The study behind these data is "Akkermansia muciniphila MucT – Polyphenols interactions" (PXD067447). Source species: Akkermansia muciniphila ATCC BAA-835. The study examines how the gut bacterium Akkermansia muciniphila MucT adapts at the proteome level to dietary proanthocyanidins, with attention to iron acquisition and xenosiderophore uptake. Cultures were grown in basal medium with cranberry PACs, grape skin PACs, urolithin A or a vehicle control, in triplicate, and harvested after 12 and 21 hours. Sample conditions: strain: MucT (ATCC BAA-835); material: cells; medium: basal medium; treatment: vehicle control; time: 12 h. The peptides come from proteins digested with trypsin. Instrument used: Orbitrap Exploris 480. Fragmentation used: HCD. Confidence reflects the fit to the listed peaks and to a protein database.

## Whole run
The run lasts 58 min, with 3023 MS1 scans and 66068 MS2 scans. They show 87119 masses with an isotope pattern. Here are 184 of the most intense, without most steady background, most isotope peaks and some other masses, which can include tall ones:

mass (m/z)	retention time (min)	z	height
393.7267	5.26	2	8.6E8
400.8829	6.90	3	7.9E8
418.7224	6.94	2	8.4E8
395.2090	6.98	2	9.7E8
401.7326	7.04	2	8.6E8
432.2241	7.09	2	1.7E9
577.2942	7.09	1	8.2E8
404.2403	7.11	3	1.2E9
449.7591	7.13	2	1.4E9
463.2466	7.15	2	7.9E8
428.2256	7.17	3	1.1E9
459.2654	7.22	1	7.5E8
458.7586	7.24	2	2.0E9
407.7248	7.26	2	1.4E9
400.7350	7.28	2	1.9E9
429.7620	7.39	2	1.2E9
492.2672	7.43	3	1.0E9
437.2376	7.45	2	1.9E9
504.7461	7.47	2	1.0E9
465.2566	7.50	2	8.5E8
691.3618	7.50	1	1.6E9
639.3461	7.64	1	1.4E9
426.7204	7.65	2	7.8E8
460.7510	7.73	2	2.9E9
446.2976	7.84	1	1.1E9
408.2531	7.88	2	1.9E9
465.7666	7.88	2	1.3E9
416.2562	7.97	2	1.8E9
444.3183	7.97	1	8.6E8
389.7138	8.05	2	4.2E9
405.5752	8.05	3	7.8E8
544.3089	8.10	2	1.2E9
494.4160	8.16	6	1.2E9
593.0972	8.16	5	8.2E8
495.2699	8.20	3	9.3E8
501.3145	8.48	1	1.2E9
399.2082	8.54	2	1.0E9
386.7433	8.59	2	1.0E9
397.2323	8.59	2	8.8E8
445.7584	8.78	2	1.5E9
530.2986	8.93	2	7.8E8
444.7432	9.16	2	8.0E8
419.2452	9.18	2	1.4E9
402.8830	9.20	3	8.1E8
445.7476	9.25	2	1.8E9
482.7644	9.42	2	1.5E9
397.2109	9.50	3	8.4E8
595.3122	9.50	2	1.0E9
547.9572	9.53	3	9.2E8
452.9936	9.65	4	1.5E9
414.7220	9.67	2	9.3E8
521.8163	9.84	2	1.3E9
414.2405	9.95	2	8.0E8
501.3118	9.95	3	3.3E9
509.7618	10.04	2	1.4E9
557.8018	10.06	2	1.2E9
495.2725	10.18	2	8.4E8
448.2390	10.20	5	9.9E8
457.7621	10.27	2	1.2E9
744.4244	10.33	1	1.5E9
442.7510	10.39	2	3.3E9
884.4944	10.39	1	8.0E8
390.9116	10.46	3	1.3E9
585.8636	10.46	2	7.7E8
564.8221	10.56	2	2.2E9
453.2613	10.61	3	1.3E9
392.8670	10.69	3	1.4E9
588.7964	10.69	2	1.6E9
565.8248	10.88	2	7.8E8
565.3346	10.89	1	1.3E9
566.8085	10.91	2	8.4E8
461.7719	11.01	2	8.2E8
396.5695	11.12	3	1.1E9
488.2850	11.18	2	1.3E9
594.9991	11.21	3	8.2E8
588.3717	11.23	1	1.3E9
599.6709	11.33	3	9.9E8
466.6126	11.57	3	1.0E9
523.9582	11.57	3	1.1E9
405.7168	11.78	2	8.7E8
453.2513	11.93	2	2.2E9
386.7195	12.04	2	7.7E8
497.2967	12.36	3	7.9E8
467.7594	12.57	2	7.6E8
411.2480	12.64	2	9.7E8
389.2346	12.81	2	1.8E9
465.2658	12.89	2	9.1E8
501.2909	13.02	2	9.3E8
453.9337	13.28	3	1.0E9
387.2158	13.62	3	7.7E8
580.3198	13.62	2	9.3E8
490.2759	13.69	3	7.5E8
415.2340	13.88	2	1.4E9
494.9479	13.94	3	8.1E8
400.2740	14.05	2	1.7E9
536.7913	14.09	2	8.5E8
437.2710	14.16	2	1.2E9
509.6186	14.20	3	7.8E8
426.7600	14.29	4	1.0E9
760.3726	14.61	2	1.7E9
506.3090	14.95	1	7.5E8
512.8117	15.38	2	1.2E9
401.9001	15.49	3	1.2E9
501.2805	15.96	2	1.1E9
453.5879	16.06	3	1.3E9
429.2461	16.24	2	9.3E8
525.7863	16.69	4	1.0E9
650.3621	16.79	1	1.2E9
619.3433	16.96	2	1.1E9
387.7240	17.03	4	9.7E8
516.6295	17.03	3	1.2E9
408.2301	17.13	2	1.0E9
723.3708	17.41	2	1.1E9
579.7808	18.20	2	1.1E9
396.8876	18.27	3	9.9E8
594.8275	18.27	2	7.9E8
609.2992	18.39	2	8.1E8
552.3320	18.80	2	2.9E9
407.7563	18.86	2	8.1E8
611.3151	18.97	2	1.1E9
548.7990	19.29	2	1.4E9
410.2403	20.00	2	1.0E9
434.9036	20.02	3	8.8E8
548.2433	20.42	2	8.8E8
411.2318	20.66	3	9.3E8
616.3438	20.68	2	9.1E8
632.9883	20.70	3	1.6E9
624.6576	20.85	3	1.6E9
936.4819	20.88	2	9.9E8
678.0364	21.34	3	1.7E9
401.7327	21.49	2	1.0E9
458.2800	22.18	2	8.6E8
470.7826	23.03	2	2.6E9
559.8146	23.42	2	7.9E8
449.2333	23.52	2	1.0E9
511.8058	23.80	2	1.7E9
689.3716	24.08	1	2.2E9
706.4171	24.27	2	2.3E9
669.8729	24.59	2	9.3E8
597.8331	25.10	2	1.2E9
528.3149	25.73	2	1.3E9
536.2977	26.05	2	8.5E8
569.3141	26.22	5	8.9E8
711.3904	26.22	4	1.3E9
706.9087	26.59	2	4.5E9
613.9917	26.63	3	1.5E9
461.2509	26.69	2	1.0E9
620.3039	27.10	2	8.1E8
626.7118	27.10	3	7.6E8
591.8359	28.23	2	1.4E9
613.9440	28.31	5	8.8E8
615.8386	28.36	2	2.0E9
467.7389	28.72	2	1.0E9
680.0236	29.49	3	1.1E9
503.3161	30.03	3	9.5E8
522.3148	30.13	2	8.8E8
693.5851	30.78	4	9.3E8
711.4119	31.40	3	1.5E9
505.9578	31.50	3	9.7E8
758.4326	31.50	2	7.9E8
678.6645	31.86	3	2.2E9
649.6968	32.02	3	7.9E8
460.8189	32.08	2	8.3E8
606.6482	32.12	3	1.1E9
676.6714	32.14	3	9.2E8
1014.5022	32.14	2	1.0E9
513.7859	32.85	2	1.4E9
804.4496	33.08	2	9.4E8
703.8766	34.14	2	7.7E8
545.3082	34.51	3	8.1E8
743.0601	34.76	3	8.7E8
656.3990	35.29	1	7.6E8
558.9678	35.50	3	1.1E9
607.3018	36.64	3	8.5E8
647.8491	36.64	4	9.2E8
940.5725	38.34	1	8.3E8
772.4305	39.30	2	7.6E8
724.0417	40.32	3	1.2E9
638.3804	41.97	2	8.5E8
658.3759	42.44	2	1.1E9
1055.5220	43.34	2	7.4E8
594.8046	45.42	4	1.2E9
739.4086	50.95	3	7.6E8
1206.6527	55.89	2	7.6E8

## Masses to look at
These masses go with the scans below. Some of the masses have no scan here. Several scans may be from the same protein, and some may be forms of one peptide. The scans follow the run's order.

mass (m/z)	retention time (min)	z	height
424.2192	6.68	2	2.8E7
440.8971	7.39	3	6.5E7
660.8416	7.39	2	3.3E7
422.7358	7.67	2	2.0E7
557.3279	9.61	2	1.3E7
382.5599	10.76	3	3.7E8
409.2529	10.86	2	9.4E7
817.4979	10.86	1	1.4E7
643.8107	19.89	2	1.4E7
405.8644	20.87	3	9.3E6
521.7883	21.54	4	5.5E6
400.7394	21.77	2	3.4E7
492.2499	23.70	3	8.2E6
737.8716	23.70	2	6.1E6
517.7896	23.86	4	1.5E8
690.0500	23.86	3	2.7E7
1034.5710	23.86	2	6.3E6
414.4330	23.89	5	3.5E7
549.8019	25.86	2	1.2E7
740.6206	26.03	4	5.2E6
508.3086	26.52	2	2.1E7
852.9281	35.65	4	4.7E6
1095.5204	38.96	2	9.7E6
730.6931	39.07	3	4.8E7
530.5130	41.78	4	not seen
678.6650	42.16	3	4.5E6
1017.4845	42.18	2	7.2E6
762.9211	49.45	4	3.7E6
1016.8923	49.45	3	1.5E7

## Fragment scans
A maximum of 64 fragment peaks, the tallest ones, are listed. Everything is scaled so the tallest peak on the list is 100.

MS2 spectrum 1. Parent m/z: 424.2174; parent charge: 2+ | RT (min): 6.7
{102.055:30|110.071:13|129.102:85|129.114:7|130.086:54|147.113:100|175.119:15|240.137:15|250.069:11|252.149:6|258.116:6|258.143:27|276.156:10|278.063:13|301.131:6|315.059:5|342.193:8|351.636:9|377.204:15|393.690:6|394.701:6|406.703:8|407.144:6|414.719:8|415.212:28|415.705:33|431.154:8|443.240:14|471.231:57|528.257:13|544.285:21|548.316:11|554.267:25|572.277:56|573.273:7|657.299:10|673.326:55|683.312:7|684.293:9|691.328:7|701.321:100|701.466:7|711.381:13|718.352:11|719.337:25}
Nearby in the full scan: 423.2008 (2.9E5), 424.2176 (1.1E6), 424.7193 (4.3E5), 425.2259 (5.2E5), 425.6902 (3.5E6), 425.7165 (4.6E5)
Possible sequences:
1. RNAETEK (99%)
Labelled peaks:
| m/z | ion |
|---|---|
| 102.055 | imm. E |
| 129.102 | y1-H2O+ |
| 129.114 | a1+ |
| 130.086 | y1-NH3+ |
| 147.113 | y1+ |
| 258.143 | y2-H2O+ |
| 276.156 | y2+ |
| 377.204 | y3+ |
| 415.212 | precursor-H2O++ |
| 415.705 | precursor-NH3++ |
| 471.231 | b4+ |
| 544.285 | a5+ |
| 554.267 | b5-H2O+ |
| 572.277 | b5+ |
| 673.326 | a6+ |
| 683.312 | b6-H2O+ |
| 684.293 | b6-NH3+ |
| 691.328 | y6+ |
| 701.321 | b6+ |

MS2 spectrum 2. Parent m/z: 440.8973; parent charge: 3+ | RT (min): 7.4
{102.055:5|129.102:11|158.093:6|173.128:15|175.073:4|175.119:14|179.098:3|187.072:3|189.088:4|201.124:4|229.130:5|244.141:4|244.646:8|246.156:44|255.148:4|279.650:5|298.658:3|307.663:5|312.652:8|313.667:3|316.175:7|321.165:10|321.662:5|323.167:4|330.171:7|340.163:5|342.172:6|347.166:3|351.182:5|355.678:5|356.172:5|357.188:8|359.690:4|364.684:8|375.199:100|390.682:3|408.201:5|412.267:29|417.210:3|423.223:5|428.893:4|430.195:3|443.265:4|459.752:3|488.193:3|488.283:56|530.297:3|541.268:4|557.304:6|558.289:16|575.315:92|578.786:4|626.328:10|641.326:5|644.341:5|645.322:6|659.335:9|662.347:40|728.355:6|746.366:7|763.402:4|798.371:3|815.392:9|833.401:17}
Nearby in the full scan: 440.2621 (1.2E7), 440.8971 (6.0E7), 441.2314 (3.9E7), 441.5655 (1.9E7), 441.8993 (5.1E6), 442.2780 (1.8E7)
Possible sequences:
1. KKGEDTSSIEAR (99%)
Labelled peaks:
| m/z | ion |
|---|---|
| 102.055 | imm. E |
| 129.102 | b2++ |
| 158.093 | y1-NH3+ |
| 173.128 | int(SI-CO) |
| 175.073 | int(SS) |
| 175.119 | y1+ |
| 179.098 | y3-H2O++ |
| 187.072 | int(GE) |
| 189.088 | int(TS) |
| 201.124 | int(SI) |
| 229.130 | y2-NH3+ |
| 244.646 | y4++ |
| 246.156 | y2+ |
| 279.650 | b5++ |
| 321.165 | b6-H2O++ |
| 321.662 | b6-NH3++ |
| 323.167 | y6-NH3++ |
| 330.171 | b6++ |
| 357.188 | y3-H2O+ |
| 364.684 | b7-H2O++ |
| 375.199 | y3+ |
| 408.201 | b8-H2O++ |
| 430.195 | int(KGED) |
| 443.265 | b4+ |
| 488.283 | y4+ |
| 530.297 | a5+ |
| 541.268 | b5-NH3+ |
| 557.304 | y5-H2O+ |
| 558.289 | b5+ |
| 575.315 | y5+ |
| 641.326 | b6-H2O+ |
| 644.341 | y6-H2O+ |
| 645.322 | y6-NH3+ |
| 659.335 | b6+ |
| 662.347 | y6+ |
| 728.355 | b7-H2O+ |
| 746.366 | b7+ |
| 763.402 | y7+ |
| 815.392 | b8-H2O+ |
| 833.401 | b8+ |

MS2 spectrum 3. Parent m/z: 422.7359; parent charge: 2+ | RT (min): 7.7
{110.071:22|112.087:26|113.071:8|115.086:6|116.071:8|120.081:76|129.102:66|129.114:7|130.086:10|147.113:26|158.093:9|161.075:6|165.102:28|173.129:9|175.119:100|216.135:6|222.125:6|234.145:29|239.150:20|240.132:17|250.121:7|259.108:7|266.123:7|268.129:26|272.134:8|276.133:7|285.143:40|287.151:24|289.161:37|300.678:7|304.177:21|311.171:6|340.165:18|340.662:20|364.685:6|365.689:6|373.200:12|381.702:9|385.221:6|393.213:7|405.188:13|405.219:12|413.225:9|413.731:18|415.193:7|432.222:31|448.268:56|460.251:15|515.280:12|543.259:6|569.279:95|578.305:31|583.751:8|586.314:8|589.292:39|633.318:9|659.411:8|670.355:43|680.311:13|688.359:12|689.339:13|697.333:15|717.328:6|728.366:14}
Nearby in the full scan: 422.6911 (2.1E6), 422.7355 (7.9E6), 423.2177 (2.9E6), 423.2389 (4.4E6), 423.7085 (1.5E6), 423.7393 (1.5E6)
Possible sequences:
1. VREIGDR (95%)
Labelled peaks:
| m/z | ion |
|---|---|
| 112.087 | imm. R-NH3 |
| 129.114 | imm. R |
| 158.093 | y1-NH3+ |
| 175.119 | y1+ |
| 239.150 | b2-NH3+ |
| 272.134 | y2-H2O+ |
| 364.685 | y6-NH3++ |
| 373.200 | y6++ |
| 385.221 | b3+ |
| 413.731 | precursor-H2O++ |
| 460.251 | y4+ |
| 589.292 | y5+ |
| 670.355 | b6+ |
| 728.366 | y6-NH3+ |

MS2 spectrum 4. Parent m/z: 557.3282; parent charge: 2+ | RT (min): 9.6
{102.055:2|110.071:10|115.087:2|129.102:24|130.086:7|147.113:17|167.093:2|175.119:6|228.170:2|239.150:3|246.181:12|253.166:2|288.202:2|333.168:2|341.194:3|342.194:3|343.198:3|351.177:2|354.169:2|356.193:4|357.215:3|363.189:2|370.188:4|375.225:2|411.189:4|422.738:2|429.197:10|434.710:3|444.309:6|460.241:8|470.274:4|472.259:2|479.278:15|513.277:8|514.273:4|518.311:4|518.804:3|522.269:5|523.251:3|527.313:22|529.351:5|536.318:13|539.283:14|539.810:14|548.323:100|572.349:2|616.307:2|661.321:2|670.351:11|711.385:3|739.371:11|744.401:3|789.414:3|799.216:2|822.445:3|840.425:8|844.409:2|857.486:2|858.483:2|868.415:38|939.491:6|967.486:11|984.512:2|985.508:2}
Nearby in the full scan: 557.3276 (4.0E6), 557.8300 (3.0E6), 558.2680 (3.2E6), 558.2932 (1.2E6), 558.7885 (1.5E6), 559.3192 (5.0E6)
Compared with scan 3, the neutral mass is about 269.18 Da heavier. Shared peaks include that scan's b6+ and y1+. Moved by the same mass: scan 3's y5+ to 858.483 (y7+ here).
Possible sequences:
1. VREIGDRIR (95%)
Labelled peaks:
| m/z | ion |
|---|---|
| 102.055 | imm. E |
| 175.119 | y1+ |
| 239.150 | b2-NH3+ |
| 288.202 | y2+ |
| 444.309 | y3+ |
| 470.274 | b8++ |
| 548.323 | precursor-H2O++ |
| 670.351 | b6+ |
| 858.483 | y7+ |

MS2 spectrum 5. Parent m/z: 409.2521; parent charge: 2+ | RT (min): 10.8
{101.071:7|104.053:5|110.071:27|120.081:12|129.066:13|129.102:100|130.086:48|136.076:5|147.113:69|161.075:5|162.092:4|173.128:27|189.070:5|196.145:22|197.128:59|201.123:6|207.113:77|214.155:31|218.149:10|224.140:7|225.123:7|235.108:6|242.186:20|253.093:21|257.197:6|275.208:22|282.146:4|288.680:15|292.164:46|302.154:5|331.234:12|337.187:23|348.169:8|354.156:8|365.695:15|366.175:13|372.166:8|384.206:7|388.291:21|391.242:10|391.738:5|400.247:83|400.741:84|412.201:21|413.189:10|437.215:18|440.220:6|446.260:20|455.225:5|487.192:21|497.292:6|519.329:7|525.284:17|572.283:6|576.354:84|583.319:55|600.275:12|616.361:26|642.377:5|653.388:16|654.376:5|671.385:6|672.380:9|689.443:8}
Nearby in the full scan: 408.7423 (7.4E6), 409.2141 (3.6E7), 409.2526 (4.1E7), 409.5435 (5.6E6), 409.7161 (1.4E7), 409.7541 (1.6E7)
Possible sequences:
1. QIGMLKK (99%)
Labelled peaks:
| m/z | ion |
|---|---|
| 101.071 | a1+ |
| 104.053 | imm. M |
| 129.102 | y1-H2O+ |
| 130.086 | y1-NH3+ |
| 147.113 | y1+ |
| 161.075 | int(GM-CO) |
| 189.070 | int(GM) |
| 214.155 | a2+ |
| 224.140 | b2-H2O+ |
| 225.123 | b2-NH3+ |
| 242.186 | int(LK) |
| 257.197 | y2-H2O+ |
| 275.208 | y2+ |
| 282.146 | b3-NH3+ |
| 288.680 | y5++ |
| 302.154 | int(IGM) |
| 388.291 | y3+ |
| 400.247 | precursor-H2O++ |
| 400.741 | precursor-NH3++ |
| 412.201 | b4-H2O+ |
| 413.189 | b4-NH3+ |
| 519.329 | y4+ |
| 525.284 | b5-H2O+ |
| 576.354 | y5+ |
| 671.385 | b6+ |
| 689.443 | y6+ |

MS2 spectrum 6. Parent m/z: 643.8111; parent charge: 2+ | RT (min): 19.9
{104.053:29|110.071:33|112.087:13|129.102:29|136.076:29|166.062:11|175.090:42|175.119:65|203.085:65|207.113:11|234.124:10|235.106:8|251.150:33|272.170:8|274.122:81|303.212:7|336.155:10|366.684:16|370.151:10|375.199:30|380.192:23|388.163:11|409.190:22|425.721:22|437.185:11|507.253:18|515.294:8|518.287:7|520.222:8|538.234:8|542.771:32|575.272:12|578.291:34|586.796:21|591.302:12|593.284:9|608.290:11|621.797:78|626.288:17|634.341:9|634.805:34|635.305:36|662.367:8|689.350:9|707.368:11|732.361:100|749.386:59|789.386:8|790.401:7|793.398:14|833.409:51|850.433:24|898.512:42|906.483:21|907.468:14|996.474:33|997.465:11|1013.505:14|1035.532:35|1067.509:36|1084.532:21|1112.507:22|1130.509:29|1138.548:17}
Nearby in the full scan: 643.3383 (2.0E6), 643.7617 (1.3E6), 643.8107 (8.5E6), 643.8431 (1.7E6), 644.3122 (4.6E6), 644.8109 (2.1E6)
Possible sequences:
1. MAAYTPC[+71.0371]FRR (70%)
Labelled peaks:
| m/z | ion |
|---|---|
| 104.053 | imm. M |
| 112.087 | imm. R-NH3 |
| 136.076 | imm. Y |
| 175.090 | a2+ |
| 175.119 | y1+ |
| 203.085 | b2+ |
| 207.113 | int(AY-CO) |
| 235.106 | int(AY) |
| 274.122 | b3+ |
| 336.155 | int(AYT) |
| 366.684 | y5-NH3++ |
| 375.199 | y5++ |
| 409.190 | a4+ |
| 425.721 | y6++ |
| 437.185 | b4+ |
| 507.253 | y7++ |
| 520.222 | b5-H2O+ |
| 538.234 | b5+ |
| 542.771 | y8++ |
| 575.272 | int(PC[+71.0371]FR) |
| 578.291 | y9++ |
| 634.805 | precursor-H2O++ |
| 635.305 | precursor-H2O++ iso1 |
| 732.361 | y5-NH3+ |
| 749.386 | y5+ |
| 833.409 | y6-NH3+ |
| 850.433 | y6+ |
| 996.474 | y7-NH3+ |
| 1013.505 | y7+ |
| 1067.509 | y8-NH3+ |
| 1084.532 | y8+ |
| 1112.507 | b9+ |
| 1138.548 | y9-NH3+ |

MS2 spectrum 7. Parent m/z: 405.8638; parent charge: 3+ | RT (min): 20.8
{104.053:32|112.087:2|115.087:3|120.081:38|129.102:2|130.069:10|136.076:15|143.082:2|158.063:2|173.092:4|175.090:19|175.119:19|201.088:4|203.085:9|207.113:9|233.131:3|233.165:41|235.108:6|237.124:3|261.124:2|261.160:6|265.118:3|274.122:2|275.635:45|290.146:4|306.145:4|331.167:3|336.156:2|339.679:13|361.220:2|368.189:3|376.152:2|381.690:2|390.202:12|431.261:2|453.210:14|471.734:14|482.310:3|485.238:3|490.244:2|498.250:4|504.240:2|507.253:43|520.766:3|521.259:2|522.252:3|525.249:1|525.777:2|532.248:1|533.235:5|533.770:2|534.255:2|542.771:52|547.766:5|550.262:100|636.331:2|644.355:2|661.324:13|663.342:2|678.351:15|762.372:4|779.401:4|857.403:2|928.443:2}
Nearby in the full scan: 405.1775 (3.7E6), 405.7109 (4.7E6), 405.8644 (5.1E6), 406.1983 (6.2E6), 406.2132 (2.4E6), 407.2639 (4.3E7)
Possible sequences:
1. MAAYTPCFRR (99%)
Labelled peaks:
| m/z | ion |
|---|---|
| 104.053 | imm. M |
| 112.087 | imm. R-NH3 |
| 115.087 | int(AA-CO) |
| 120.081 | imm. F |
| 136.076 | imm. Y |
| 143.082 | int(AA) |
| 175.090 | a2+ |
| 175.119 | y1+ |
| 203.085 | b2+ |
| 207.113 | int(AY-CO) |
| 235.108 | int(AY) |
| 237.124 | int(YT-CO) |
| 265.118 | int(YT) |
| 274.122 | b3+ |
| 306.145 | int(AAY) |
| 331.167 | y5-NH3++ |
| 336.156 | int(AYT) |
| 339.679 | y5++ |
| 381.690 | y6-NH3++ |
| 390.202 | y6++ |
| 471.734 | y7++ |
| 498.250 | y8-H2O++ |
| 504.240 | int(PCFR) |
| 507.253 | y8++ |
| 533.770 | y9-H2O++ |
| 534.255 | y9-NH3++ |
| 542.771 | y9++ |
| 661.324 | y5-NH3+ |
| 678.351 | y5+ |
| 762.372 | y6-NH3+ |
| 779.401 | y6+ |

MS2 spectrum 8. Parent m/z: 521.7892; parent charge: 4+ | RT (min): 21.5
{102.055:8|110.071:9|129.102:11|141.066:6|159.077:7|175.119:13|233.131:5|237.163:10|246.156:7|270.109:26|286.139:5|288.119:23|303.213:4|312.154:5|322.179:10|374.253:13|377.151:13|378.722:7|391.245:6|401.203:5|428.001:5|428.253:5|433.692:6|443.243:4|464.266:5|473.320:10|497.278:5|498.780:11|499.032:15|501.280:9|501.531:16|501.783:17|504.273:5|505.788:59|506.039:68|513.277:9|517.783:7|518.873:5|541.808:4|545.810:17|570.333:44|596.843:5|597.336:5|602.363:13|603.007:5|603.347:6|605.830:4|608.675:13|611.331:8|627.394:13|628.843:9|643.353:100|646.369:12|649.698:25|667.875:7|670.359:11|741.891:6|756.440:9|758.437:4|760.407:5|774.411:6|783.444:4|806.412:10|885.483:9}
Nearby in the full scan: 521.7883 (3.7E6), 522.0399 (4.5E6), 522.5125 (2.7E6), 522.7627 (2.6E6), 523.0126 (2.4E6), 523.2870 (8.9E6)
Possible sequences:
1. M[+15.9949]LDIRVIRENPEEVKAR (99%)
Labelled peaks:
| m/z | ion |
|---|---|
| 102.055 | imm. E |
| 175.119 | y1+ |
| 233.131 | a2+ |
| 237.163 | y4++ |
| 246.156 | y2+ |
| 312.154 | b3-CH4SO+ |
| 374.253 | y3+ |
| 428.001 | y14++++ |
| 428.253 | int(EVKA) |
| 473.320 | y4+ |
| 505.788 | precursor-CH4SO++++ |
| 506.039 | precursor-CH4SO++++ iso1 |
| 513.277 | int(IREN) |
| 570.333 | y14+++ |
| 602.363 | y5+ |
| 608.675 | y15+++ |
| 628.843 | b10++ |
| 646.369 | y16+++ |
| 741.891 | b12++ |
| 806.412 | b13++ |

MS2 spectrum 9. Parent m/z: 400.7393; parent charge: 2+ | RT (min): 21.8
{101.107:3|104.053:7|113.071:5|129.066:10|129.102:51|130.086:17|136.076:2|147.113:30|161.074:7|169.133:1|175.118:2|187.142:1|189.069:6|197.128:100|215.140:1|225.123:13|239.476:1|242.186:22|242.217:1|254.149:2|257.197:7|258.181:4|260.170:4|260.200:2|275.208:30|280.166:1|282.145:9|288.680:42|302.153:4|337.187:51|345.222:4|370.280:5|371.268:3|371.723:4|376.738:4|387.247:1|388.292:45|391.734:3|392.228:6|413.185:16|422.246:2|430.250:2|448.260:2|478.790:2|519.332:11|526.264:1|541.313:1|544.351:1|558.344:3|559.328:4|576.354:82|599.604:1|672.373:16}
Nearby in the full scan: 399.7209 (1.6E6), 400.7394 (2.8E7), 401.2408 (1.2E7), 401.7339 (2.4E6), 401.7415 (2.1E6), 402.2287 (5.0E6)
Relative to scan 5, the neutral mass is about 17.03 Da lighter. The peaks in common include that scan's y1+, y2+, y3+, y4+, y5+ and y5++.
Possible sequences:
1. [-17.0265]-QIGMLKK (99%)
Labelled peaks:
| m/z | ion |
|---|---|
| 101.107 | imm. K |
| 104.053 | imm. M |
| 129.102 | y1-H2O+ |
| 130.086 | y1-NH3+ |
| 147.113 | y1+ |
| 161.074 | int(GM-CO) |
| 189.069 | int(GM) |
| 197.128 | a2+ |
| 225.123 | b2+ |
| 242.186 | int(LK) |
| 254.149 | a3+ |
| 257.197 | y2-H2O+ |
| 258.181 | y2-NH3+ |
| 260.170 | y4++ |
| 275.208 | y2+ |
| 280.166 | y5-NH3++ |
| 282.145 | b3+ |
| 288.680 | y5++ |
| 302.153 | int(IGM) |
| 345.222 | y6++ |
| 370.280 | y3-H2O+ |
| 371.268 | y3-NH3+ |
| 388.292 | y3+ |
| 391.734 | precursor-H2O++ |
| 392.228 | precursor-NH3++ |
| 413.185 | b4+ |
| 430.250 | int(GMLK) |
| 519.332 | y4+ |
| 526.264 | b5+ |
| 559.328 | y5-NH3+ |
| 576.354 | y5+ |

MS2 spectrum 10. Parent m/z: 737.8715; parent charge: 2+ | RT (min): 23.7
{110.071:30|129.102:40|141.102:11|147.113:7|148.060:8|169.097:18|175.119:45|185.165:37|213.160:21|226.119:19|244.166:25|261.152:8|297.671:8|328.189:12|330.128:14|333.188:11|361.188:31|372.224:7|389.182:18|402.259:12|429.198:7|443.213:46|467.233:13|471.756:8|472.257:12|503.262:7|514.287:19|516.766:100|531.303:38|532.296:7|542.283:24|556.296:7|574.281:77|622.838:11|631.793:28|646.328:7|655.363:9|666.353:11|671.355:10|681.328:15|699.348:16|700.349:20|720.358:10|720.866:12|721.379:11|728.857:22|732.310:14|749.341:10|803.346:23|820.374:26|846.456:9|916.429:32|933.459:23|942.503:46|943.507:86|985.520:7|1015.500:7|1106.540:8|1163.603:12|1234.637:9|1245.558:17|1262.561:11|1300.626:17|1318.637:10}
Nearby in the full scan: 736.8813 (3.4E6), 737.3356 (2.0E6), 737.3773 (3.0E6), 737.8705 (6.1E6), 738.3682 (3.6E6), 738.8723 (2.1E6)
Possible sequences:
1. LVDDVLACDEARR (99%)
Labelled peaks:
| m/z | ion |
|---|---|
| 175.119 | y1+ |
| 185.165 | a2+ |
| 213.160 | b2+ |
| 328.189 | b3+ |
| 330.128 | int(VDD) |
| 402.259 | y3+ |
| 429.198 | int(VDDV) |
| 443.213 | b4+ |
| 467.233 | y8++ |
| 514.287 | a5+ |
| 516.766 | y9++ |
| 531.303 | y4+ |
| 542.283 | b5+ |
| 574.281 | y10++ |
| 631.793 | y11++ |
| 646.328 | y5+ |
| 655.363 | b6+ |
| 681.328 | y12++ |
| 728.857 | precursor-H2O++ |
| 732.310 | y6-NH3+ |
| 749.341 | y6+ |
| 803.346 | y7-NH3+ |
| 820.374 | y7+ |
| 916.429 | y8-NH3+ |
| 933.459 | y8+ |
| 1015.500 | y9-NH3+ |
| 1245.558 | y11-NH3+ |
| 1300.626 | b12+ |

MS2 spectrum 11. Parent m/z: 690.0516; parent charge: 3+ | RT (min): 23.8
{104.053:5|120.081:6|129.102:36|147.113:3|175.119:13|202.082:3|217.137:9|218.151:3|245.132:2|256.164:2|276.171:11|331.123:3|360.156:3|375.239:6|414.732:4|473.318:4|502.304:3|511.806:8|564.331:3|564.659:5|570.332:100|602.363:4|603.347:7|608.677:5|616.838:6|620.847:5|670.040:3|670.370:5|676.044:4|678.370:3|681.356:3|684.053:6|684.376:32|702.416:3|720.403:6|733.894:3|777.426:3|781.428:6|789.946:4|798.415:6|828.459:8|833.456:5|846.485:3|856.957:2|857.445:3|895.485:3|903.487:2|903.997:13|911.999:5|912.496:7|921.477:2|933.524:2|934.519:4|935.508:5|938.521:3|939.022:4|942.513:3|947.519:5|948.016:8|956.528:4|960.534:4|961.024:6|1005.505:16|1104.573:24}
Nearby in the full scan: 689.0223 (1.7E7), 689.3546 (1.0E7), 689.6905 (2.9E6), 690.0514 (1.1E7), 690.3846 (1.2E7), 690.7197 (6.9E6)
Relative to scan 8, the neutral mass is about 15.99 Da lighter. Shared peaks include scan 8's y1+, y4+, y5+, y14+++ and y15+++. Shifted by that mass, divided by the ion's charge: scan 8's b10++ to 620.847, b12++ to 733.894, b13++ to 798.415.
Possible sequences:
1. MLDIRVIRENPEEVKAR (99%)
Labelled peaks:
| m/z | ion |
|---|---|
| 104.053 | imm. M |
| 175.119 | y1+ |
| 217.137 | a2+ |
| 245.132 | b2+ |
| 360.156 | b3+ |
| 414.732 | y7++ |
| 473.318 | y4+ |
| 570.332 | y14+++ |
| 602.363 | y5+ |
| 608.677 | y15+++ |
| 620.847 | b10++ |
| 684.053 | precursor-H2O+++ |
| 684.376 | precursor-NH3+++ |
| 720.403 | y12++ |
| 733.894 | b12++ |
| 789.946 | y13-NH3++ |
| 798.415 | b13++ |
| 828.459 | y7+ |
| 846.485 | y14-NH3++ |
| 903.487 | b15-NH3++ |
| 903.997 | y15-NH3++ |
| 911.999 | b15++ |
| 912.496 | b15++ iso1 |
| 947.519 | b16++ |
| 948.016 | b16++ iso1 |
| 960.534 | y16-NH3++ |

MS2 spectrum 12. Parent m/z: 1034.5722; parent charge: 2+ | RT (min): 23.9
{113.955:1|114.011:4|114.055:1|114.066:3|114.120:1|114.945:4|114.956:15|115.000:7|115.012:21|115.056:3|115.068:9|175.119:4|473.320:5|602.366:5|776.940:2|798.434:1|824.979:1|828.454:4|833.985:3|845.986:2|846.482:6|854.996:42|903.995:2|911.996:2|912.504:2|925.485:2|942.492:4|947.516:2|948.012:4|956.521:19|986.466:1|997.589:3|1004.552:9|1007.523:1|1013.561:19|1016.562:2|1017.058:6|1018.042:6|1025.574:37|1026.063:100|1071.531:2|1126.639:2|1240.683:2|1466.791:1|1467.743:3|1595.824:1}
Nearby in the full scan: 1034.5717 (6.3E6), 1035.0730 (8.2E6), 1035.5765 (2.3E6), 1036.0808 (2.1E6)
The same neutral mass as scan 11, at another charge and at about the same time. Recurring here: scan 11's b15++, b16++, y1+, y4+, y5+ and y7+.
Possible sequences:
1. MLDIRVIRENPEEVKAR (99%)
Labelled peaks:
| m/z | ion |
|---|---|
| 175.119 | y1+ |
| 473.320 | y4+ |
| 602.366 | y5+ |
| 828.454 | y7+ |
| 845.986 | y14-H2O++ |
| 846.482 | y14-NH3++ |
| 854.996 | y14++ |
| 903.995 | y15-NH3++ |
| 911.996 | b15++ |
| 912.504 | y15++ |
| 925.485 | y8-NH3+ |
| 942.492 | y8+ |
| 947.516 | b16++ |
| 948.012 | b16++ iso1 |
| 997.589 | b8+ |
| 1025.574 | precursor-H2O++ |
| 1026.063 | precursor-NH3++ |
| 1071.531 | y9+ |
| 1126.639 | b9+ |
| 1240.683 | b10+ |
| 1466.791 | b12+ |
| 1595.824 | b13+ |

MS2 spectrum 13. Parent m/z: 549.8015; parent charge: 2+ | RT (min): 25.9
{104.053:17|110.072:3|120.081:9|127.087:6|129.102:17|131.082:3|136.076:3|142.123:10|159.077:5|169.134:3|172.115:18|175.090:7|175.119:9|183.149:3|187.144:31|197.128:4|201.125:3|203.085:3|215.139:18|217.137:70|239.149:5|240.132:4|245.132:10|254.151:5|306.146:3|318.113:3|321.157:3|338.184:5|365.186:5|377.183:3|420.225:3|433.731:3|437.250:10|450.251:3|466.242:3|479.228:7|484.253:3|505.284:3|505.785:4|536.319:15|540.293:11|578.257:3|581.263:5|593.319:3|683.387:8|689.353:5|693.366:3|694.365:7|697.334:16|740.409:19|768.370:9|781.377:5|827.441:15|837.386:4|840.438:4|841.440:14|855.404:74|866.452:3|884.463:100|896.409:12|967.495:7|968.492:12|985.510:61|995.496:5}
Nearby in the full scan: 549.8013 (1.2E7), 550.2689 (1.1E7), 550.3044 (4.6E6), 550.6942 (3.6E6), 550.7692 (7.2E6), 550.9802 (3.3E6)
Possible sequences:
1. ITGSGFVVYR (99%)
Labelled peaks:
| m/z | ion |
|---|---|
| 120.081 | imm. F |
| 131.082 | int(TG-CO) |
| 136.076 | imm. Y |
| 159.077 | int(TG) |
| 175.119 | y1+ |
| 187.144 | a2+ |
| 197.128 | b2-H2O+ |
| 215.139 | b2+ |
| 254.151 | b3-H2O+ |
| 321.157 | y2-NH3+ |
| 338.184 | y2+ |
| 420.225 | y3-NH3+ |
| 433.731 | y8-H2O++ |
| 437.250 | y3+ |
| 484.253 | y9-H2O++ |
| 536.319 | y4+ |
| 683.387 | y5+ |
| 740.409 | y6+ |
| 827.441 | y7+ |
| 866.452 | y8-H2O+ |
| 884.463 | y8+ |
| 967.495 | y9-H2O+ |
| 968.492 | y9-NH3+ |
| 985.510 | y9+ |
Looks chimeric with: MISAFANSMK, 2+, precursor 550.27. Ions: b2+ 245.132, y3+ 365.186, y4+ 479.228, y6+ 697.334, y7+ 768.370, y8+ 855.404

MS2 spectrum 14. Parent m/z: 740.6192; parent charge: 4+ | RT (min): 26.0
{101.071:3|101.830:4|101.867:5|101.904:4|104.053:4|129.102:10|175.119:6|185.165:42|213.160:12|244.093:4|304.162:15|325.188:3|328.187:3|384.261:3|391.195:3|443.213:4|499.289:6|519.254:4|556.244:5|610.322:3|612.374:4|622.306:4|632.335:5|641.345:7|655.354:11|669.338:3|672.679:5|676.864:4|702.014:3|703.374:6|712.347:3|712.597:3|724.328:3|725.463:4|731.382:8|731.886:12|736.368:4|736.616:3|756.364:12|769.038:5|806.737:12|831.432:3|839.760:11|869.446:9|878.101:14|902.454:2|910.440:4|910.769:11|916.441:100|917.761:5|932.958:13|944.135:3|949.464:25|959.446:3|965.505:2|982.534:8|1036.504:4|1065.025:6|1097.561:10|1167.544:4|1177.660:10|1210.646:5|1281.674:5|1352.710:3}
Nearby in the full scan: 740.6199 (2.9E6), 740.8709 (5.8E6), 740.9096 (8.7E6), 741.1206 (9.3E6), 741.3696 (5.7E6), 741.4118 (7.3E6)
Relative to scan 10, the neutral mass is about 1484.72 Da heavier. Shared peaks include scan 10's b2+, b3+, b4+ and y1+.
Possible sequences:
1. LVDDVLACDEARRNAETEKQALQSER (99%)
Labelled peaks:
| m/z | ion |
|---|---|
| 101.071 | imm. Q |
| 175.119 | y1+ |
| 185.165 | a2+ |
| 213.160 | b2+ |
| 304.162 | y2+ |
| 328.187 | b3+ |
| 391.195 | y3+ |
| 443.213 | b4+ |
| 519.254 | y4+ |
| 632.335 | y5+ |
| 672.679 | y17+++ |
| 703.374 | y6+ |
| 712.347 | y25++++ |
| 712.597 | y25++++ iso1 |
| 736.368 | precursor-NH3++++ |
| 736.616 | precursor-NH3++++ iso1 |
| 769.038 | y20+++ |
| 806.737 | y21+++ |
| 831.432 | y7+ |
| 839.760 | y22+++ |
| 878.101 | y23+++ |
| 916.441 | y24+++ |
| 949.464 | y25+++ |
| 1065.025 | b19++ |
Looks chimeric with: KAALDLLSLHDER, 2+, precursor 740.91. Ions: b4+ 384.261, b5+ 499.289, y4+ 556.244, b6+ 612.374, y6+ 756.364, y7+ 869.446, y8+ 982.534, y9+ 1097.561, b11+ 1177.660, y10+ 1210.646, y11+ 1281.674, y12+ 1352.710

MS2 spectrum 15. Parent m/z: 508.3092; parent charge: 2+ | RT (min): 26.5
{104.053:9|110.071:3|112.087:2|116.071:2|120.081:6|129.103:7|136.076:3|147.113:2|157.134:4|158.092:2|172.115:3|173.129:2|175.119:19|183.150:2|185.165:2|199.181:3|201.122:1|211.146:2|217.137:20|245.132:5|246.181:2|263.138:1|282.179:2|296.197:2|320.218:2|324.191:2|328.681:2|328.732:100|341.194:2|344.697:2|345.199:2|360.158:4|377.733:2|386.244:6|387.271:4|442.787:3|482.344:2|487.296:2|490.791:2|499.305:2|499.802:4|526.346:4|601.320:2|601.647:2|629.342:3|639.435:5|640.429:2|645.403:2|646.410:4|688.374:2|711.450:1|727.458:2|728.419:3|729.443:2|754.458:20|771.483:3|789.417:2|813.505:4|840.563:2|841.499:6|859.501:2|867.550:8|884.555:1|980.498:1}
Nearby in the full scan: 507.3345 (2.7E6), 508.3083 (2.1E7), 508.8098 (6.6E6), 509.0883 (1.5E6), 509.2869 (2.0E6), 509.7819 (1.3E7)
Relative to scan 12, this peptide measures about 1052.53 Da lighter. Recurring here: that scan's y1+. Moved by the same mass, divided by the ion's charge: that scan's y14++ to 328.732 (y5++ here), y15++ to 386.244 (y6++ here).
Possible sequences:
1. MLDIRVIR (99%)
Labelled peaks:
| m/z | ion |
|---|---|
| 104.053 | imm. M |
| 112.087 | imm. R-NH3 |
| 158.092 | y1-NH3+ |
| 175.119 | y1+ |
| 217.137 | a2+ |
| 245.132 | b2+ |
| 320.218 | y5-NH3++ |
| 328.732 | y5++ |
| 360.158 | b3+ |
| 377.733 | y6-NH3++ |
| 386.244 | y6++ |
| 387.271 | y3+ |
| 442.787 | y7++ |
| 482.344 | int(IRVI) |
| 499.305 | precursor-H2O++ |
| 526.346 | y4-NH3+ |
| 629.342 | b5+ |
| 639.435 | y5-NH3+ |
| 728.419 | b6+ |
| 754.458 | y6-NH3+ |
| 771.483 | y6+ |
| 813.505 | a7+ |
| 841.499 | b7+ |

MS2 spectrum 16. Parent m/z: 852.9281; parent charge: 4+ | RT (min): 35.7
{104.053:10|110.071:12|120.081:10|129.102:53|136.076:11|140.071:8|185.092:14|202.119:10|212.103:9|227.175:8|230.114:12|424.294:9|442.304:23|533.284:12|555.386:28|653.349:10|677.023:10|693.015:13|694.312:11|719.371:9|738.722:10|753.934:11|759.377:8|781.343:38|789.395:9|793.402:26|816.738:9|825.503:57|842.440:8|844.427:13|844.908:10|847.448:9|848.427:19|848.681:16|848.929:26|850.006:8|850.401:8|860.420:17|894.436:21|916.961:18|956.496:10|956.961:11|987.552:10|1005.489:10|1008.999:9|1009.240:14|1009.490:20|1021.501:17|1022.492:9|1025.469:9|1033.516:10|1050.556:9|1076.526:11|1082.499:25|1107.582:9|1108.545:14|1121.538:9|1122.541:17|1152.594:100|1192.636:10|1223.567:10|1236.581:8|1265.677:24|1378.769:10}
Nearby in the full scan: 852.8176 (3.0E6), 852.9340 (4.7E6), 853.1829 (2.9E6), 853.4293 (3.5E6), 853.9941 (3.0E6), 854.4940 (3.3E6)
Possible sequences:
1. LWGEKPAIEN[+0.9840]PKDHVELAANLGMISFEDGAR (60%)
2. LWGEKPAIENPKDHVELAAN[+0.9840]LGMISFEDGAR (10%)
The fragments leave the site open.
Labelled peaks for the leading candidate:
| m/z | ion |
|---|---|
| 104.053 | imm. M |
| 110.071 | imm. H |
| 120.081 | imm. F |
| 653.349 | b17+++ |
| 677.023 | b18+++ |
| 694.312 | y6+ |
| 738.722 | b20+++ |
| 781.343 | y7+ |
| 848.427 | precursor-H2O++++ |
| 848.681 | precursor-NH3++++ |
| 848.929 | precursor-NH3++++ iso1 |
| 894.436 | y8+ |
| 956.496 | y18-H2O++ |
| 956.961 | y18-NH3++ |
| 1025.469 | y9+ |
| 1050.556 | b19++ |
| 1082.499 | y10+ |
| 1107.582 | b20++ |
| 1122.541 | b10-NH3+ |
| 1192.636 | b22++ |

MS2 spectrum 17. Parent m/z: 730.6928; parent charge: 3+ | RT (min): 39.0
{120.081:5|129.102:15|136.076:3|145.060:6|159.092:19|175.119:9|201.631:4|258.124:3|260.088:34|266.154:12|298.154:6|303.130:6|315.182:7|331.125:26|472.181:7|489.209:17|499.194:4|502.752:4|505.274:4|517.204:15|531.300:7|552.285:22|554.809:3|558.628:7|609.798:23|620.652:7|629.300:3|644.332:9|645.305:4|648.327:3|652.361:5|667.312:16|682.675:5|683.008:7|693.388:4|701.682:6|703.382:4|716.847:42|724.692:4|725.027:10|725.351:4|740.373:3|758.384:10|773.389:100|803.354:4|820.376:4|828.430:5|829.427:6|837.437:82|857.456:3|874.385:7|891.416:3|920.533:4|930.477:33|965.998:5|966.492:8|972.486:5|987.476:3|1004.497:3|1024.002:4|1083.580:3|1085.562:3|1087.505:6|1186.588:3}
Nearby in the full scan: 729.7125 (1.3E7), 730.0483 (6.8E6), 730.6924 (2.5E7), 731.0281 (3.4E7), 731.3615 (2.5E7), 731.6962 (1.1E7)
Possible sequences:
1. SGDAWKLVDDVLAC[+71.0371]DEARR (75%)
Labelled peaks:
| m/z | ion |
|---|---|
| 145.060 | b2+ |
| 159.092 | imm. W |
| 175.119 | y1+ |
| 201.631 | y3++ |
| 258.124 | int(AW) |
| 260.088 | b3+ |
| 266.154 | y4++ |
| 303.130 | a4+ |
| 315.182 | int(WK) |
| 331.125 | b4+ |
| 489.209 | a5+ |
| 499.194 | b5-H2O+ |
| 502.752 | y8++ |
| 517.204 | b5+ |
| 531.300 | y4+ |
| 552.285 | y9++ |
| 609.798 | y10++ |
| 629.300 | y5-NH3+ |
| 644.332 | y16+++ |
| 645.305 | b6+ |
| 667.312 | y11++ |
| 682.675 | y17+++ |
| 683.008 | y17+++ iso1 |
| 701.682 | y18+++ |
| 716.847 | y12++ |
| 724.692 | precursor-H2O+++ |
| 725.027 | precursor-H2O+++ iso1 |
| 740.373 | b7-H2O+ |
| 758.384 | b7+ |
| 773.389 | y13++ |
| 803.354 | y6-NH3+ |
| 820.376 | y6+ |
| 828.430 | y14-H2O++ |
| 837.437 | y14++ |
| 857.456 | b8+ |
| 874.385 | y7-NH3+ |
| 891.416 | y7+ |
| 930.477 | y15++ |
| 965.998 | y16++ |
| 966.492 | y16++ iso1 |
| 972.486 | b9+ |
| 987.476 | y8-NH3+ |
| 1004.497 | y8+ |
| 1085.562 | y9-H2O+ |
| 1087.505 | b10+ |

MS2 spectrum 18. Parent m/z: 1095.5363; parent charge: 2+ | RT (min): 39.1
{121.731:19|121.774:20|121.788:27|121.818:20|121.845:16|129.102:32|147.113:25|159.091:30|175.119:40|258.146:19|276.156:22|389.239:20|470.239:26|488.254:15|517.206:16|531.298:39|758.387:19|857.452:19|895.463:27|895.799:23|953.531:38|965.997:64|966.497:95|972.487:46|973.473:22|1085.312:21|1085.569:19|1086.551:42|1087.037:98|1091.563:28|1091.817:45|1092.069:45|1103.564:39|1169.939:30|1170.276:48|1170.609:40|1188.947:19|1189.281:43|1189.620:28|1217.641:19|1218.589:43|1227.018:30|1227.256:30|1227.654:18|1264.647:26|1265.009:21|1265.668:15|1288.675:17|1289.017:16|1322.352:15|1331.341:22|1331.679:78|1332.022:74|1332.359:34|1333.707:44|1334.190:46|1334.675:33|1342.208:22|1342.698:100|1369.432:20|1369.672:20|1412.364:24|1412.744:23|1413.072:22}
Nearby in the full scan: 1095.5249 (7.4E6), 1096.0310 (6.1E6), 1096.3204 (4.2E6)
Possible sequences:
1. SGDAWKLVDDVLAC[+71.0371]DEARR (35%)
Labelled peaks:
| m/z | ion |
|---|---|
| 159.091 | imm. W |
| 175.119 | y1+ |
| 517.206 | b5+ |
| 531.298 | y4+ |
| 758.387 | b7+ |
| 857.452 | b8+ |
| 965.997 | y16++ |
| 966.497 | y16++ iso1 |
| 972.487 | b9+ |
| 1085.569 | y9-H2O+ |
| 1086.551 | y9-NH3+ |
| 1087.037 | precursor-NH3++ |
| 1103.564 | y9+ |
| 1218.589 | y10+ |

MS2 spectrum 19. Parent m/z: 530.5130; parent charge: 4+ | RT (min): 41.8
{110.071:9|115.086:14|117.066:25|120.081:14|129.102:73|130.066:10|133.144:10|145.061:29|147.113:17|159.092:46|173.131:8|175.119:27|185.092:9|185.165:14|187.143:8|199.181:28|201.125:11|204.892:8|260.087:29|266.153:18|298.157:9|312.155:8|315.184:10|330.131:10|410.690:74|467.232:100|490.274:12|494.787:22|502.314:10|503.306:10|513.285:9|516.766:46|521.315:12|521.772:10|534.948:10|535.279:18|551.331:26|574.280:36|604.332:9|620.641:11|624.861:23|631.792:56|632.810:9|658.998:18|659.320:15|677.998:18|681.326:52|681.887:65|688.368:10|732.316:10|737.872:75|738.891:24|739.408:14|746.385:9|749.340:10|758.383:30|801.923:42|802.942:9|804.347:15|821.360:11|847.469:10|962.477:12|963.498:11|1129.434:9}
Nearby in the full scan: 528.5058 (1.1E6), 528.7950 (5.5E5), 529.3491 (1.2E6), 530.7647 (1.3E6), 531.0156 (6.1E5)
Compared with scan 10, the neutral mass is about 644.29 Da heavier. Shared peaks include scan 10's y1+, y6+, y8++, y9++, y10++, y11++ and y12++.
Possible sequences:
1. SGDAWKLVDDVLACDEARR (99%)
Labelled peaks:
| m/z | ion |
|---|---|
| 117.066 | a2+ |
| 145.061 | b2+ |
| 159.092 | imm. W |
| 175.119 | y1+ |
| 260.087 | b3+ |
| 266.153 | y4++ |
| 315.184 | int(WK) |
| 330.131 | int(VDD) |
| 410.690 | y7++ |
| 467.232 | y8++ |
| 513.285 | y4-H2O+ |
| 516.766 | y9++ |
| 534.948 | y14+++ |
| 535.279 | y14+++ iso1 |
| 574.280 | y10++ |
| 631.792 | y11++ |
| 658.998 | y17+++ |
| 677.998 | y18+++ |
| 681.326 | y12++ |
| 732.316 | y6-NH3+ |
| 737.872 | y13++ |
| 749.340 | y6+ |
| 758.383 | b7+ |
| 801.923 | y14++ |

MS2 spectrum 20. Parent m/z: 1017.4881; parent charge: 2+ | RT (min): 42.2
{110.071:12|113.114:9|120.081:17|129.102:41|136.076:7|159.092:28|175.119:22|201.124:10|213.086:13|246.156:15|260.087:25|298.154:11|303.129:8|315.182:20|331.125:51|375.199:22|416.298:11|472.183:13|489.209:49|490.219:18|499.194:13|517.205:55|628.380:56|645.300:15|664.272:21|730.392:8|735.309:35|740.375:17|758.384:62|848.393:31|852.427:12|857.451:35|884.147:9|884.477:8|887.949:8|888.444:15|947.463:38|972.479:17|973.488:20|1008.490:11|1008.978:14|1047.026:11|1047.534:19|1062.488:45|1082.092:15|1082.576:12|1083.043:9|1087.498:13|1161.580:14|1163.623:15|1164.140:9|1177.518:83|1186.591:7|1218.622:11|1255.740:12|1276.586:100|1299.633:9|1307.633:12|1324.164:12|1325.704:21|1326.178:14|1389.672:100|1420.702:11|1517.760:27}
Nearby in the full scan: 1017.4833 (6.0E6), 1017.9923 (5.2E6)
Relative to scan 19, the neutral mass is about 85.06 Da lighter. The peaks in common include scan 19's b3+, b7+ and y1+. Shifted by that mass: scan 19's y6+ to 664.272 (y5+ here).
Possible sequences:
1. SGDAWKLVDDVLAC[+71.0371]DEAR (75%)
Labelled peaks:
| m/z | ion |
|---|---|
| 159.092 | imm. W |
| 175.119 | y1+ |
| 246.156 | y2+ |
| 260.087 | b3+ |
| 303.129 | a4+ |
| 315.182 | int(WK) |
| 331.125 | b4+ |
| 375.199 | y3+ |
| 489.209 | a5+ |
| 499.194 | b5-H2O+ |
| 517.205 | b5+ |
| 645.300 | b6+ |
| 664.272 | y5+ |
| 730.392 | a7+ |
| 735.309 | y6+ |
| 740.375 | b7-H2O+ |
| 758.384 | b7+ |
| 848.393 | y7+ |
| 852.427 | y14++ |
| 857.451 | b8+ |
| 887.949 | y15++ |
| 888.444 | y15++ iso1 |
| 947.463 | y8+ |
| 972.479 | b9+ |
| 973.488 | b9+ iso1 |
| 1008.978 | precursor-NH3++ |
| 1062.488 | y9+ |
| 1087.498 | b10+ |
| 1177.518 | y10+ |
| 1276.586 | y11+ |
| 1389.672 | y12+ |
| 1517.760 | y13+ |

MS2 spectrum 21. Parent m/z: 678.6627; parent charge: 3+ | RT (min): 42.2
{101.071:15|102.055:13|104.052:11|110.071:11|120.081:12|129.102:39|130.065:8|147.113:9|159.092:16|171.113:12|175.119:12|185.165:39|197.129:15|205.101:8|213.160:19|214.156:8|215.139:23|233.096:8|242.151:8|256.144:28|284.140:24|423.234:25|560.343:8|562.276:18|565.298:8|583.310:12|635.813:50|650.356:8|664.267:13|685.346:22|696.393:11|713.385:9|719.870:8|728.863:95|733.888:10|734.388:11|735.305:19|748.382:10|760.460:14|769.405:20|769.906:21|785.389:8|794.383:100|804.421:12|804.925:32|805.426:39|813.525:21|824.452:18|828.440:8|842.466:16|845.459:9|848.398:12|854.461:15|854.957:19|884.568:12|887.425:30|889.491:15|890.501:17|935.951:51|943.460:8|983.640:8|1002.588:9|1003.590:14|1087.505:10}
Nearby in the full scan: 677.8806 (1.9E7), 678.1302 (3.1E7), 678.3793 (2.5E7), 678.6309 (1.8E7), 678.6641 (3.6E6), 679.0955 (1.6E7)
Possible sequences:
1. SGDAWKLVDDVLAC[+71.0371]DEAR (35%)
Labelled peaks:
| m/z | ion |
|---|---|
| 102.055 | imm. E |
| 159.092 | imm. W |
| 175.119 | y1+ |
| 664.267 | y5+ |
| 735.305 | y6+ |
| 848.398 | y7+ |
| 1087.505 | b10+ |

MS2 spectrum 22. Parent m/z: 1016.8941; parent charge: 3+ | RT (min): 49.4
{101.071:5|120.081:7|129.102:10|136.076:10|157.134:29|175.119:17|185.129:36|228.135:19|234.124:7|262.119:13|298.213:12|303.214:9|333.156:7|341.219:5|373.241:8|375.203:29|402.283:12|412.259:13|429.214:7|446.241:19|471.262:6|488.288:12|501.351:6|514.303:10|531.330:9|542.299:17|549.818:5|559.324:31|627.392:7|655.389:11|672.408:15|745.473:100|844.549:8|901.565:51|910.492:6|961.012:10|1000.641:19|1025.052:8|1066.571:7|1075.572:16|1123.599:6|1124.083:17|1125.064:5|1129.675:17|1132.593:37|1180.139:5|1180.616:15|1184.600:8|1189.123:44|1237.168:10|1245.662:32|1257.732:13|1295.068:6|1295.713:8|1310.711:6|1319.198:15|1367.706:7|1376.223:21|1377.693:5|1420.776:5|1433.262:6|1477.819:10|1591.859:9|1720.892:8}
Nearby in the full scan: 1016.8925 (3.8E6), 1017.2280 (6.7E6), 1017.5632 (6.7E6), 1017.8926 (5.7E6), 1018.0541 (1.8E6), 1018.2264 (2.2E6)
Possible sequences:
1. ALINFLLNTQTVENGYQEVGVPFVVKR (99%)
Labelled peaks:
| m/z | ion |
|---|---|
| 101.071 | imm. Q |
| 120.081 | imm. F |
| 136.076 | imm. Y |
| 157.134 | a2+ |
| 175.119 | y1+ |
| 185.129 | b2+ |
| 228.135 | int(IN) |
| 234.124 | int(NF-CO) |
| 262.119 | int(NF) |
| 298.213 | b3+ |
| 303.214 | y2+ |
| 341.219 | int(LIN) |
| 373.241 | y6++ |
| 375.203 | int(INF) |
| 402.283 | y3+ |
| 412.259 | b4+ |
| 488.288 | int(LINF) |
| 501.351 | y4+ |
| 531.330 | a5+ |
| 542.299 | b5-NH3+ |
| 559.324 | b5+ |
| 655.389 | b6-NH3+ |
| 672.408 | b6+ |
| 745.473 | y6+ |
| 844.549 | y7+ |
| 901.565 | y8+ |
| 910.492 | y16++ |
| 961.012 | y17++ |
| 1000.641 | y9+ |
| 1025.052 | y18++ |
| 1066.571 | y19-H2O++ |
| 1075.572 | y19++ |
| 1123.599 | y20-H2O++ |
| 1124.083 | y20-NH3++ |
| 1129.675 | y10+ |
| 1132.593 | y20++ |
| 1180.139 | y21-H2O++ |
| 1180.616 | y21-NH3++ |
| 1189.123 | y21++ |
| 1237.168 | y22-NH3++ |
| 1245.662 | y22++ |
| 1257.732 | y11+ |
| 1310.711 | y23-NH3++ |
| 1319.198 | y23++ |
| 1367.706 | y24-NH3++ |
| 1376.223 | y24++ |
| 1420.776 | y12+ |
| 1477.819 | y13+ |
| 1591.859 | y14+ |
| 1720.892 | y15+ |

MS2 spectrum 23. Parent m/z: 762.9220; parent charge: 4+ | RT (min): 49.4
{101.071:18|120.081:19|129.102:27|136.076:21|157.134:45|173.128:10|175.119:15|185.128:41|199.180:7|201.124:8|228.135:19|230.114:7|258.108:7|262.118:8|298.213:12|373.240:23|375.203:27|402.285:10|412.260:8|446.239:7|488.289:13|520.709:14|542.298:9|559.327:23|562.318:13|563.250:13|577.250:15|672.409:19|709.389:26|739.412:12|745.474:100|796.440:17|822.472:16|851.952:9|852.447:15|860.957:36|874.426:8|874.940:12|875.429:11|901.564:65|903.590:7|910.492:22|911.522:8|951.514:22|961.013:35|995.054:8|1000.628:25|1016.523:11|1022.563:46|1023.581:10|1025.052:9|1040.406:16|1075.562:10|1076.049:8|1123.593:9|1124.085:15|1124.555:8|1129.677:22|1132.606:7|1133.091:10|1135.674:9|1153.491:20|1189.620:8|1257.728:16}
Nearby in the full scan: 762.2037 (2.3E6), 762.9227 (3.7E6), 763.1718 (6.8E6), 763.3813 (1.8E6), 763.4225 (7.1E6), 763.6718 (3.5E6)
Same neutral mass as scan 22, at another charge and at about the same time. Shared peaks include that scan's y9+, y10+, y11+, y16++, y17++, y18++, y19++ and y20++.
Possible sequences:
1. ALINFLLNTQTVENGYQEVGVPFVVKR (99%)
Labelled peaks:
| m/z | ion |
|---|---|
| 101.071 | imm. Q |
| 120.081 | imm. F |
| 136.076 | imm. Y |
| 157.134 | a2+ |
| 173.128 | int(TV-CO) |
| 175.119 | y1+ |
| 185.128 | b2+ |
| 201.124 | int(TV) |
| 228.135 | int(IN) |
| 230.114 | int(TQ) |
| 258.108 | int(QE) |
| 262.118 | int(NF) |
| 298.213 | b3+ |
| 373.240 | y6++ |
| 375.203 | int(INF) |
| 402.285 | y3+ |
| 412.260 | b4+ |
| 488.289 | int(LINF) |
| 542.298 | b5-NH3+ |
| 559.327 | b5+ |
| 672.409 | b6+ |
| 739.412 | y13++ |
| 745.474 | y6+ |
| 796.440 | y14++ |
| 851.952 | y15-H2O++ |
| 852.447 | y15-NH3++ |
| 860.957 | y15++ |
| 901.564 | y8+ |
| 910.492 | y16++ |
| 961.013 | y17++ |
| 1000.628 | y9+ |
| 1016.523 | y18-NH3++ |
| 1025.052 | y18++ |
| 1075.562 | y19++ |
| 1123.593 | y20-H2O++ |
| 1124.085 | y20-NH3++ |
| 1129.677 | y10+ |
| 1132.606 | y20++ |
| 1257.728 | y11+ |
Looks chimeric with: EDGVMHDQQLIAELFSNTIK, 3+, precursor 763.38. Ions: y5+ 562.318, y6+ 709.389, y7+ 822.472, y8+ 951.514, b9+ 1040.406, b10+ 1153.491

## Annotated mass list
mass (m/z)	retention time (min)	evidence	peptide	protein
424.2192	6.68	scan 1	RNAETEK	serS
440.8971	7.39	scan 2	KKGEDTSSIEAR	serS
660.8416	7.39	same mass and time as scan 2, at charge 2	KKGEDTSSIEAR	serS
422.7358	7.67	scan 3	VREIGDR	serS
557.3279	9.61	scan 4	VREIGDRIR	serS
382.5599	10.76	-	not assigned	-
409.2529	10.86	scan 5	QIGMLKK	serS
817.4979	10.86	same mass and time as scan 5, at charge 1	QIGMLKK	serS
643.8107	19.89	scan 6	MAAYTPC[+71.0371]FRR (uncertain)	serS, if the peptide is right
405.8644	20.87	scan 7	MAAYTPCFRR	serS
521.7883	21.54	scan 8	M[+15.9949]LDIRVIRENPEEVKAR	serS
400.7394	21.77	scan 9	[-17.0265]-QIGMLKK	serS
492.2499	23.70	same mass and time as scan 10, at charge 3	LVDDVLACDEARR	serS
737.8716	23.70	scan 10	LVDDVLACDEARR	serS
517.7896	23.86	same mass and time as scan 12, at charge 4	MLDIRVIRENPEEVKAR	serS
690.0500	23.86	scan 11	MLDIRVIRENPEEVKAR	serS
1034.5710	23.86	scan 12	MLDIRVIRENPEEVKAR	serS
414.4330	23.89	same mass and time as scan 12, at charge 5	MLDIRVIRENPEEVKAR	serS
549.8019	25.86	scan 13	ITGSGFVVYR	serS
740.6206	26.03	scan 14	LVDDVLACDEARRNAETEKQALQSER	serS
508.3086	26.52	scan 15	MLDIRVIR	serS
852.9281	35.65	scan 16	LWGEKPAIEN[+0.9840]PKDHVELAANLGMISFEDGAR (uncertain)	serS, if the peptide is right
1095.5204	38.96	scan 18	SGDAWKLVDDVLAC[+71.0371]DEARR (only a guess)	serS, if the peptide is right
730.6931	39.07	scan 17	SGDAWKLVDDVLAC[+71.0371]DEARR (uncertain)	serS, if the peptide is right
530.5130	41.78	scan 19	SGDAWKLVDDVLACDEARR	serS
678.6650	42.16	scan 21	SGDAWKLVDDVLAC[+71.0371]DEAR (only a guess)	serS, if the peptide is right
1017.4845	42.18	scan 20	SGDAWKLVDDVLAC[+71.0371]DEAR (uncertain)	serS, if the peptide is right
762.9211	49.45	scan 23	ALINFLLNTQTVENGYQEVGVPFVVKR	serS
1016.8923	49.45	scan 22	ALINFLLNTQTVENGYQEVGVPFVVKR	serS

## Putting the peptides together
- Scans 1, 2, 3, 4, 5, 7, 8, 9, 10, 11, 12, 13, 14, 15, 19, 22 and 23: 13 peptides of Serine--tRNA ligase (serS, B2UPP6). These scans cover residues 1-17, 22-53, 59-85, 158-167, 176-202 and 254-263 of its 426 residues. Scans 6, 16, 17, 18, 20 and 21 may belong here too.